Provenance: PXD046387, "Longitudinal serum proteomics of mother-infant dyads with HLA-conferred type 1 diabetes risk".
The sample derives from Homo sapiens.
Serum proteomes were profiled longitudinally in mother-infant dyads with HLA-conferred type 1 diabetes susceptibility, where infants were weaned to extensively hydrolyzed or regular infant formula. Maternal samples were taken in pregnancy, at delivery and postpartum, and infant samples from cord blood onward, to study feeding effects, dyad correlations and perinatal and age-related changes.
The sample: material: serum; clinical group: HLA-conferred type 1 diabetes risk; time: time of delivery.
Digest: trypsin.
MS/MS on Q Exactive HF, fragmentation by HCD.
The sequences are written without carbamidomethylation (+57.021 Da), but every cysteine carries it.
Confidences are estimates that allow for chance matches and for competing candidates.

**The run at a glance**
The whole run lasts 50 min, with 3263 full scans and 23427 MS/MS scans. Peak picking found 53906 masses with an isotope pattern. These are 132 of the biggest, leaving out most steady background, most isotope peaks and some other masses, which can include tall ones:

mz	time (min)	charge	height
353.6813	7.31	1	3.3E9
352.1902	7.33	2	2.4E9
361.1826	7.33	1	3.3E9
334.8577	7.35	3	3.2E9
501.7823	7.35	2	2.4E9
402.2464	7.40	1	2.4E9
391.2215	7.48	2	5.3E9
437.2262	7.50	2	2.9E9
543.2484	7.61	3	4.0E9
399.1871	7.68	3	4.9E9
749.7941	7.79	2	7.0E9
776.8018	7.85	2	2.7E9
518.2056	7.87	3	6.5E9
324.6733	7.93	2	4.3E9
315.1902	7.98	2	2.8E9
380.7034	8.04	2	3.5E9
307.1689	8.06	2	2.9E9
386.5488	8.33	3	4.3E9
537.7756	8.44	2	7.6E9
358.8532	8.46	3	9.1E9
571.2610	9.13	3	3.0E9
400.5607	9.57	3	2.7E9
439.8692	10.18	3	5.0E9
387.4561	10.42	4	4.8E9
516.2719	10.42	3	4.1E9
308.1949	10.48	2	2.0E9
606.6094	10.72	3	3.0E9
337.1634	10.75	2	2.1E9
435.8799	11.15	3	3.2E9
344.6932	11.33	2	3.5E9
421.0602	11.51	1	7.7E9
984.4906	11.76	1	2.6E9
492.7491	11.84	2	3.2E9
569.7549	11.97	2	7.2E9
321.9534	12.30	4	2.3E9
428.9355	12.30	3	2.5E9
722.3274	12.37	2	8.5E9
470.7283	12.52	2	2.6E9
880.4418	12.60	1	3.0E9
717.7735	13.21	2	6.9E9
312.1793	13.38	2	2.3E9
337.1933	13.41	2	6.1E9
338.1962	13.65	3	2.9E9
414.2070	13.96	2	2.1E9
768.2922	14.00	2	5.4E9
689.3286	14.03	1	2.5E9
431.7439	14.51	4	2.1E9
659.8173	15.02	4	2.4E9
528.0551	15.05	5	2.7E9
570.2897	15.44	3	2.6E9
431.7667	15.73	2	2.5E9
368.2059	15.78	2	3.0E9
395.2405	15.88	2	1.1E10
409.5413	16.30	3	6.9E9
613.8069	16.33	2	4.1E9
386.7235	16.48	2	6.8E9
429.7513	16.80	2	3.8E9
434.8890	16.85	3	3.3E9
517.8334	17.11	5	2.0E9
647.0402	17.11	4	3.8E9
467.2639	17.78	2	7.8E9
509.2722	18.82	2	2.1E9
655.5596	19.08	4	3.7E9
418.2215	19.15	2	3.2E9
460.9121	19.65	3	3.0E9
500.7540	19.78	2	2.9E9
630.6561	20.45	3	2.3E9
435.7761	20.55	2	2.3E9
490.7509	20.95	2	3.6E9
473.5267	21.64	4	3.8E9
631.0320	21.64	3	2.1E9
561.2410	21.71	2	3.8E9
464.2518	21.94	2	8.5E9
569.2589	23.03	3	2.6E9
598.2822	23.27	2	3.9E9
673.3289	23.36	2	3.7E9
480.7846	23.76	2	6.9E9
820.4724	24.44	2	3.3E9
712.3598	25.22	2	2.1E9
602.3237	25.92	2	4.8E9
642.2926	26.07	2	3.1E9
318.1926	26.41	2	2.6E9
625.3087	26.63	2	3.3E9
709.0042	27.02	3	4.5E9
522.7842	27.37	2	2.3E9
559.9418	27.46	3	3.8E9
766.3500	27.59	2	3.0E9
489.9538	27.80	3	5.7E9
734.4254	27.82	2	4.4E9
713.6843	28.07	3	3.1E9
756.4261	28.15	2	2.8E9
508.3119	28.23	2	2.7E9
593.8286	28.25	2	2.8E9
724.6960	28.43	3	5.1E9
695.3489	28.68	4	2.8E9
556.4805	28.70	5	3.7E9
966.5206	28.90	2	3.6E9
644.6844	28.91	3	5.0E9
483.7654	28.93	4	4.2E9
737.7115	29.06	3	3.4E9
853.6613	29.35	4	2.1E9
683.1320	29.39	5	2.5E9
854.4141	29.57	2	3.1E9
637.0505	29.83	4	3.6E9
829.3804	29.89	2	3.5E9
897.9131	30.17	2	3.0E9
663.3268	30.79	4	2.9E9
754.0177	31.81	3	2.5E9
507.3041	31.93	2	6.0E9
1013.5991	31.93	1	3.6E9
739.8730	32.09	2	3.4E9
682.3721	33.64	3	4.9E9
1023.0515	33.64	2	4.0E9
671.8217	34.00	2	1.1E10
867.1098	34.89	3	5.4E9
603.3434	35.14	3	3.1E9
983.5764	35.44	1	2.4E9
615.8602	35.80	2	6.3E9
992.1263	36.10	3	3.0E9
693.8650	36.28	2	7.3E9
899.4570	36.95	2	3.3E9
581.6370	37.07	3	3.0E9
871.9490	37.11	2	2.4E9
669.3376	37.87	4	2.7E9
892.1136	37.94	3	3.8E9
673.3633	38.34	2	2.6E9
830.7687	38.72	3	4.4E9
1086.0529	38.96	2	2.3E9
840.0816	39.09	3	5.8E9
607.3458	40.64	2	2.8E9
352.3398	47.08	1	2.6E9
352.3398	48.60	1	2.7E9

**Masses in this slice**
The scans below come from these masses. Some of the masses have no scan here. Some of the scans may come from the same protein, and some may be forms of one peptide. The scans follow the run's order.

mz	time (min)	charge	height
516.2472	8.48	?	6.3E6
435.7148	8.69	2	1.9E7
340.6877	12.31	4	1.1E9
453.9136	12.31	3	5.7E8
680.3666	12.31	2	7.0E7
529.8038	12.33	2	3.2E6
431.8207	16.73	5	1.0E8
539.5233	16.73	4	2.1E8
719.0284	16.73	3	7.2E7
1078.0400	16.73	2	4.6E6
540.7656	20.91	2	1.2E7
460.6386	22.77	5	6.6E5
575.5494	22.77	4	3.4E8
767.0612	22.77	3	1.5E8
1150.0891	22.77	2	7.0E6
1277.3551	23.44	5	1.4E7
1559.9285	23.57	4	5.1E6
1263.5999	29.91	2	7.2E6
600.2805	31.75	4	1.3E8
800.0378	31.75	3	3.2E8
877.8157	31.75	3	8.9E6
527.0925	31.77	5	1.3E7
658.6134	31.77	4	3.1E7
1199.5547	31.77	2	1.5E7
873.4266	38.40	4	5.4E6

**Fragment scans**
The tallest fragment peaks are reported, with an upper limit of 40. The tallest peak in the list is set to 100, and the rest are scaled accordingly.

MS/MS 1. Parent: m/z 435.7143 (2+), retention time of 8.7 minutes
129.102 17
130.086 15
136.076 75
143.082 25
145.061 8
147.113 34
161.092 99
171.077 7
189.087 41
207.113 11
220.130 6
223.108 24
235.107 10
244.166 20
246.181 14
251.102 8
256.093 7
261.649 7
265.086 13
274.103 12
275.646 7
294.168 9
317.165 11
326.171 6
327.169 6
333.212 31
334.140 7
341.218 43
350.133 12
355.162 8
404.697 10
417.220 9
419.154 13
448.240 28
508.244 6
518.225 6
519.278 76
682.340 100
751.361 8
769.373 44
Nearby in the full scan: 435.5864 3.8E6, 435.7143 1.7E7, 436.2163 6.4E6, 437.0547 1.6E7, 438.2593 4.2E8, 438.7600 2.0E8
Assignments: y1-18 at 129.102, y1-17 at 130.086, Y immonium at 136.076, y1 at 147.113, a2 at 161.092, b2-18 at 171.077, b2 at 189.087, int YA-28 at 207.113, int SY-28 at 223.108, int YA at 235.107, y2 at 246.181, int SY at 251.102, int ADS-18 at 256.093, int ADS at 274.103, y3 at 333.212, b3-18 at 334.140, int YAD at 350.133, y4 at 448.240, y5 at 519.278, y6 at 682.340, y7-18 at 751.361, y7 at 769.373
First choice: TSYADSVK, very high
Source protein: Immunoglobulin heavy variable 3-74 (IGHV3-74, A0A0B4J1X5)

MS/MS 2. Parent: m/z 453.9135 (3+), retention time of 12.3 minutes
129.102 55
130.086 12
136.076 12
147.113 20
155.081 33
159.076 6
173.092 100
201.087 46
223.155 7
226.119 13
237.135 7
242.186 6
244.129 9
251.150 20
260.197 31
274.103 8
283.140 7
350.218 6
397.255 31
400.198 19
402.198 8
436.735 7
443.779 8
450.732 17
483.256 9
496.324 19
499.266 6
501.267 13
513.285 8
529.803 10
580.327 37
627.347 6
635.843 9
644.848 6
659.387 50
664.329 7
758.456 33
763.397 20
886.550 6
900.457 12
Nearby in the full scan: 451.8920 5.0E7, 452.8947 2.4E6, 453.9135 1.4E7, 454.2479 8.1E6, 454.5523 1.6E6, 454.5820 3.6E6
Assignments: y1-18 at 129.102, y1-17 at 130.086, Y immonium at 136.076, y1 at 147.113, int TG at 159.076, a2 at 173.092, b2 at 201.087, int HL-28 at 223.155, int VH at 237.135, y2-18 at 242.186, int DK at 244.129, int HL at 251.150, y2 at 260.197, int TGD at 274.103, int VHL at 350.218, y3 at 397.255, int YVH at 400.198, int TGDK at 402.198, y7(2+) at 443.779, y4 at 496.324, int VYVH at 499.266, int YVHL at 513.285, y9(2+) at 529.803, y10(2+) at 580.327, y11-18(2+) at 635.843, y11(2+) at 644.848, y5 at 659.387, y6 at 758.456, y7 at 886.550
First choice: AETGDKVYVHLK, very high
Source protein: Ceruloplasmin (CP, P00450)

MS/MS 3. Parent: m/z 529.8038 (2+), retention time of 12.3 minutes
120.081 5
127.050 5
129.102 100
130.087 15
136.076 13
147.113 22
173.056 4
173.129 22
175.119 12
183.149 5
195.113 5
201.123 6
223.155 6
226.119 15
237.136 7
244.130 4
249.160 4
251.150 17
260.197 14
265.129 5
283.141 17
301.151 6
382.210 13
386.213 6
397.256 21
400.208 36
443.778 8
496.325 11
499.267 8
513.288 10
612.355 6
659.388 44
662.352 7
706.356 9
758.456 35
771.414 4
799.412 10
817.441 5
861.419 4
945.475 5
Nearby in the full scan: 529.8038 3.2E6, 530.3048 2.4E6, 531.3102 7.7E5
Relative to scan 2, the neutral mass is about 301.13 Da lighter. Recurring here: scan 2's y1, y2, y3, y4, y5, y6 and y7(2+).
Assignments: y1-18 at 129.102, y1-17 at 130.087, Y immonium at 136.076, y1 at 147.113, b2 at 173.056, int HL-28 at 223.155, int VH at 237.136, int DK at 244.130, int HL at 251.150, y2 at 260.197, b3-18 at 283.141, b3 at 301.151, b4-18 at 382.210, y3 at 397.256, b7(2+) at 400.208, y7(2+) at 443.778, y4 at 496.325, int VYVH at 499.267, y5 at 659.388, b6 at 662.352, y6 at 758.456, a7 at 771.414, b7 at 799.412
First choice: GDKVYVHLK, very high
Source protein: Ceruloplasmin (CP, P00450)

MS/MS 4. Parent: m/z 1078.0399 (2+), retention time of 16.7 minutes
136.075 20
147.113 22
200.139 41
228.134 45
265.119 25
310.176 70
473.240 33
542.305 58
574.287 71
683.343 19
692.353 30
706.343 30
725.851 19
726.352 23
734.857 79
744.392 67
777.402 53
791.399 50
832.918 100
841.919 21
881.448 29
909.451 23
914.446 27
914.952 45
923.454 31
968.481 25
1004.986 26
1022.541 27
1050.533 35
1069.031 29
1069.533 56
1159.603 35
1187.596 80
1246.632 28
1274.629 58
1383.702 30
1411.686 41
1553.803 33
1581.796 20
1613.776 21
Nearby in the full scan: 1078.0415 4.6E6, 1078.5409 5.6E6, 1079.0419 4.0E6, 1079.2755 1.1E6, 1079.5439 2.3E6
Assignments: Y immonium at 136.075, y1 at 147.113, a2 at 200.139, b2 at 228.134, int YT at 265.119, y2 at 310.176, y3 at 473.240, b5 at 542.305, y4 at 574.287, b12(2+) at 706.343, b13-18(2+) at 725.851, b13-18(2+) 13C at 726.352, b13(2+) at 734.857, y6 at 744.392, b14(2+) at 791.399, b15-18(2+) at 832.918, b15(2+) at 841.919, y7 at 881.448, b16-18(2+) at 914.446, b16-18(2+) 13C at 914.952, b16(2+) at 923.454, y8 at 968.481, b17(2+) at 1004.986, a9 at 1022.541, b9 at 1050.533, p-18(2+) at 1069.031, p-17(2+) at 1069.533, a10 at 1159.603, b10 at 1187.596, a11 at 1246.632, b11 at 1274.629, b12 at 1411.686, a14 at 1553.803, b14 at 1581.796, y13 at 1613.776
First choice: NLASRPYTFHSHGITYYK, very high
Source protein: Ceruloplasmin (CP, P00450)

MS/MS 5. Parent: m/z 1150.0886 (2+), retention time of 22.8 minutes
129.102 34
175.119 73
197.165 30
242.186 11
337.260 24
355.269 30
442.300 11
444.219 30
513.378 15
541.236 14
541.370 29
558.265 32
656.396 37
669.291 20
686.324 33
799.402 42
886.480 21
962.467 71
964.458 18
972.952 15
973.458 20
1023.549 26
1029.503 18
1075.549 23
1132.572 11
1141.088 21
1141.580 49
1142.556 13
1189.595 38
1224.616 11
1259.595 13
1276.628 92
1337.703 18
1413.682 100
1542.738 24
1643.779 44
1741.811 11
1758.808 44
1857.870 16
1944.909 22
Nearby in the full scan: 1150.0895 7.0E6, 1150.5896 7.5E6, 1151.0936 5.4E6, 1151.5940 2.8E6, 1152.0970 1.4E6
Assignments: y1 at 175.119, b2 at 242.186, b3-18 at 337.260, b3 at 355.269, b4 at 442.300, y4 at 444.219, a5 at 513.378, y5-17 at 541.236, b5 at 541.370, y5 at 558.265, b6 at 656.396, y6-17 at 669.291, y6 at 686.324, y7 at 799.402, b8 at 886.480, y8 at 962.467, y17(2+) at 972.952, y17(2+) 13C at 973.458, b9 at 1023.549, y18(2+) at 1029.503, y9 at 1075.549, p-18(2+) at 1141.088, p-17(2+) at 1141.580, y10 at 1189.595, b11 at 1224.616, y11-17 at 1259.595, y11 at 1276.628, b12 at 1337.703, y12 at 1413.682, y13 at 1542.738, y14 at 1643.779, y15 at 1758.808, y16 at 1857.870, y17 at 1944.909
First choice: KLISVDTEHSNIYLQNGPDR, very high
Source protein: Ceruloplasmin (CP, P00450)

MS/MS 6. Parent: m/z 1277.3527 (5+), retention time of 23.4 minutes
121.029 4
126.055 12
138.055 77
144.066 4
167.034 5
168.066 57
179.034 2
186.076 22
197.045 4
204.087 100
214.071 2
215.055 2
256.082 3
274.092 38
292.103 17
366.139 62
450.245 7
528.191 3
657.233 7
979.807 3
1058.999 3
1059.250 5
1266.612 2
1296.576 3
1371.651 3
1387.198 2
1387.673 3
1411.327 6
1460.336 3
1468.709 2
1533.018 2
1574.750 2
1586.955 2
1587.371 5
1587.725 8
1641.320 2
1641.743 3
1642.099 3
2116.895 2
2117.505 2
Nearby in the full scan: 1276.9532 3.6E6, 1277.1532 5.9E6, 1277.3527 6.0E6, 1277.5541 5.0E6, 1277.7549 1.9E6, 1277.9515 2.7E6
Assignments: no assignments
First choice: none found

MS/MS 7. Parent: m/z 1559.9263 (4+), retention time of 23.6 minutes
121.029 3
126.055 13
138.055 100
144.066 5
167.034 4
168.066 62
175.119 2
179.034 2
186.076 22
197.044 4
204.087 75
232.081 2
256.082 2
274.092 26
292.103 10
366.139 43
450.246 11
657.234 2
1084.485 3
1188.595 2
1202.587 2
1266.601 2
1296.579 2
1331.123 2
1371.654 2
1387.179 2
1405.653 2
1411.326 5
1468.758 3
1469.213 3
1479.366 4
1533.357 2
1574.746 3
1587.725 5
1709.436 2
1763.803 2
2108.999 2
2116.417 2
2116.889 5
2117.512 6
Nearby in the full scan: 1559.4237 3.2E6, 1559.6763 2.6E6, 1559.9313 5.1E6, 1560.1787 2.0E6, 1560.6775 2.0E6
Assignments: no assignments
First choice: no peptide assigned

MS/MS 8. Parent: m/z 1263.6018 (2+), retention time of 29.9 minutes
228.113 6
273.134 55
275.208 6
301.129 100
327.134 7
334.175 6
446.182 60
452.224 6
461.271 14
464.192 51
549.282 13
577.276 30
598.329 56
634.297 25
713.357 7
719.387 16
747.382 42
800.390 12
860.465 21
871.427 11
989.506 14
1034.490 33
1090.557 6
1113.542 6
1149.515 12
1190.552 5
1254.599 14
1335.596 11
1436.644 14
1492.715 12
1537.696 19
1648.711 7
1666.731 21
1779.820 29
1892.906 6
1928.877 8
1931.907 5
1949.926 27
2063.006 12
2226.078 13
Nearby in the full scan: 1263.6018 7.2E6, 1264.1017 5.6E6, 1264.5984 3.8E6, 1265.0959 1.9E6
Assignments: a2 at 273.134, y2 at 275.208, b2 at 301.129, int YY at 327.134, int YIG at 334.175, b3-18 at 446.182, int HGEK at 452.224, y4 at 461.271, b3 at 464.192, a4 at 549.282, b4 at 577.276, y5 at 598.329, b5 at 634.297, y6 at 713.357, a6 at 719.387, b6 at 747.382, y7 at 800.390, b7 at 860.465, y8 at 871.427, b8 at 989.506, y9 at 1034.490, b9 at 1090.557, y19(2+) at 1113.542, y10 at 1149.515, b20(2+) at 1190.552, p-18(2+) at 1254.599, y11 at 1335.596, y12 at 1436.644, b12 at 1492.715, y13 at 1537.696, y14-18 at 1648.711, y14 at 1666.731, y15 at 1779.820, y16 at 1892.906, b16 at 1928.877, y17-18 at 1931.907, y17 at 1949.926, y18 at 2063.006, y19 at 2226.078
First choice: HYYIGIIETTWDYASDHGEKK, very high
Source protein: Ceruloplasmin (CP, P00450)

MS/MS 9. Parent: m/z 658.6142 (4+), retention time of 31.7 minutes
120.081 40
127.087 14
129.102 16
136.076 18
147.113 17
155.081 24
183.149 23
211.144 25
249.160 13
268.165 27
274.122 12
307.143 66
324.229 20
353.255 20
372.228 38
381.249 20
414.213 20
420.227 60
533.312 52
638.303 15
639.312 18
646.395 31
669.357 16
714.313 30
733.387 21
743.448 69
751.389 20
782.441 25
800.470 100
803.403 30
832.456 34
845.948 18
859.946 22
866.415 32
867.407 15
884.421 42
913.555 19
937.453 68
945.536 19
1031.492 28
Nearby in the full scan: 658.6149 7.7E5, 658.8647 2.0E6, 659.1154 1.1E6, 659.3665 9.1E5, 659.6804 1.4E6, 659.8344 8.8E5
Assignments: int GP-28 at 127.087, y1-18 at 129.102, Y immonium at 136.076, y1 at 147.113, int GP at 155.081, int PL-28 at 183.149, int PL at 211.144, a2 at 249.160, int IGP at 268.165, int IC at 274.122, y2 at 307.143, int PLI at 324.229, y6(2+) at 372.228, int LIGP at 381.249, b3 at 414.213, y3 at 420.227, y4 at 533.312, b5 at 638.303, b11(2+) at 639.312, y5 at 646.395, y6 at 743.448, b6 at 751.389, y7 at 800.470, b15(2+) at 803.403, b16(2+) at 859.946, b7 at 866.415, y8 at 913.555, b8 at 937.453
First choice: IYHSHIDAPKDIASGLIGPLIICK, very high
Source protein: Ceruloplasmin (CP, P00450)

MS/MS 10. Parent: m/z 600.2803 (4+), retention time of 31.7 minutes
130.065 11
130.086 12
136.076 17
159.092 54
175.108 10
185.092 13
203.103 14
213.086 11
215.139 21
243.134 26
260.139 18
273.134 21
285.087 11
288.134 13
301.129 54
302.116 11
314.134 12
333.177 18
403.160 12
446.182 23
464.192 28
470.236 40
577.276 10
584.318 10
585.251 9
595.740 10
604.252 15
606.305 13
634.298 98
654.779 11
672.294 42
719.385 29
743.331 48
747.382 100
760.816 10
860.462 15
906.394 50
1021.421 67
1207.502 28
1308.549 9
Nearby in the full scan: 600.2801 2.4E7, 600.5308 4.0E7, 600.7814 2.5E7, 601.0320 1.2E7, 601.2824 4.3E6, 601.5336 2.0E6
Against scan 8, the neutral mass is about 128.10 Da lighter. Shared peaks include that scan's b2, b3, b4, b5, b6 and b7. Shifted by that mass: that scan's y4 to 333.177 (y3 here), y5 to 470.236 (y4 here), y7 to 672.294 (y6 here), y8 to 743.331 (y7 here), y9 to 906.394 (y8 here).
Assignments: y1-17 at 130.086, Y immonium at 136.076, W immonium at 159.092, int TT-28 at 175.108, int TT-18 at 185.092, int TT at 203.103, int IE-28 at 215.139, int IE at 243.134, int TW-28 at 260.139, a2 at 273.134, int TW at 288.134, b2 at 301.129, y3 at 333.177, int TWD at 403.160, b3-18 at 446.182, b3 at 464.192, y4 at 470.236, b4 at 577.276, y10-17(2+) at 595.740, y10(2+) at 604.252, a5 at 606.305, b5 at 634.298, y11(2+) at 654.779, y6 at 672.294, a6 at 719.385, y7 at 743.331, b6 at 747.382, y13-18(2+) at 760.816, b7 at 860.462, y8 at 906.394, y9 at 1021.421, y10 at 1207.502, y11 at 1308.549
First choice: HYYIGIIETTWDYASDHGEK, very high
Source protein: Ceruloplasmin (CP, P00450)

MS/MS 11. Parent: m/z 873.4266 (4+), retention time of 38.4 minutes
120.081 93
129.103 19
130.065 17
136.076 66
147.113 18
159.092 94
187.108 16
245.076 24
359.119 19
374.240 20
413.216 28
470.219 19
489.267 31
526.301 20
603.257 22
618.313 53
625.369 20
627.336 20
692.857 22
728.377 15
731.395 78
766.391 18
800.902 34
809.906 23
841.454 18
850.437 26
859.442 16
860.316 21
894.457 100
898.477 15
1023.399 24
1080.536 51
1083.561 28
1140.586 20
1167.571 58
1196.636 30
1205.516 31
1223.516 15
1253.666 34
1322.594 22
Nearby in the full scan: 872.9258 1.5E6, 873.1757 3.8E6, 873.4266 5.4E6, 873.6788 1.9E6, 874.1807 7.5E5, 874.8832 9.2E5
Assignments: F immonium at 120.081, y1-18 at 129.103, Y immonium at 136.076, y1 at 147.113, W immonium at 159.092, int SV at 187.108, int DE at 245.076, int DEN at 359.119, y3 at 374.240, y4 at 489.267, y5 at 618.313, b10(2+) at 627.336, b11(2+) at 692.857, y6 at 731.395, b12(2+) at 766.391, b13-18(2+) at 800.902, b13(2+) at 809.906, b14-18(2+) at 850.437, b14(2+) at 859.442, y7 at 894.457, y8 at 1080.536, y9 at 1167.571, b10 at 1253.666
First choice: EKHIDREFVVMFSVVDENFSWYLEDNIK at M+2, high
Source protein: Ceruloplasmin (CP, P00450)

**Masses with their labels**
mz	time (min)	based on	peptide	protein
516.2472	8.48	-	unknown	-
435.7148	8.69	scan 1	TSYADSVK	IGHV3-74
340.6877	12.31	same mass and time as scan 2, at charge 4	AETGDKVYVHLK	CP
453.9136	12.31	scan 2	AETGDKVYVHLK	CP
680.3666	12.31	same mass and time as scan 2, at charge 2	AETGDKVYVHLK	CP
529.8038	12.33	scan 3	GDKVYVHLK	CP
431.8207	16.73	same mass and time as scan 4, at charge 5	NLASRPYTFHSHGITYYK	CP
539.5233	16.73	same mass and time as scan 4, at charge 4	NLASRPYTFHSHGITYYK	CP
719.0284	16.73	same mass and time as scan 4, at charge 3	NLASRPYTFHSHGITYYK	CP
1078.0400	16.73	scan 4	NLASRPYTFHSHGITYYK	CP
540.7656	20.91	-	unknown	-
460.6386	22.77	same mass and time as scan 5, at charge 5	KLISVDTEHSNIYLQNGPDR	CP
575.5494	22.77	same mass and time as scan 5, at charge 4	KLISVDTEHSNIYLQNGPDR	CP
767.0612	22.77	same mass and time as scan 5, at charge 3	KLISVDTEHSNIYLQNGPDR	CP
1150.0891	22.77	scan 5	KLISVDTEHSNIYLQNGPDR	CP
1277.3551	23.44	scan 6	unknown	-
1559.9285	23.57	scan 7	unknown	-
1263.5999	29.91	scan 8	HYYIGIIETTWDYASDHGEKK	CP
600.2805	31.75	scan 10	HYYIGIIETTWDYASDHGEK	CP
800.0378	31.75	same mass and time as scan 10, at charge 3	HYYIGIIETTWDYASDHGEK	CP
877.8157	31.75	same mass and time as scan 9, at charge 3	IYHSHIDAPKDIASGLIGPLIICK	CP
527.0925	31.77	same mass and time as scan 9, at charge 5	IYHSHIDAPKDIASGLIGPLIICK	CP
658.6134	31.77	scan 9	IYHSHIDAPKDIASGLIGPLIICK	CP
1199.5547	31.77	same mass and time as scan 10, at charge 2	HYYIGIIETTWDYASDHGEK	CP
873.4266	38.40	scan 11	EKHIDREFVVMFSVVDENFSWYLEDNIK at M+2	CP

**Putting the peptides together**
- Scans 2, 3, 4, 5, 8, 9, 10 and 11: 8 peptides of Ceruloplasmin (CP, P00450). These scans cover residues 23-62, 99-128, 178-201 and 210-237 of its 1065 residues.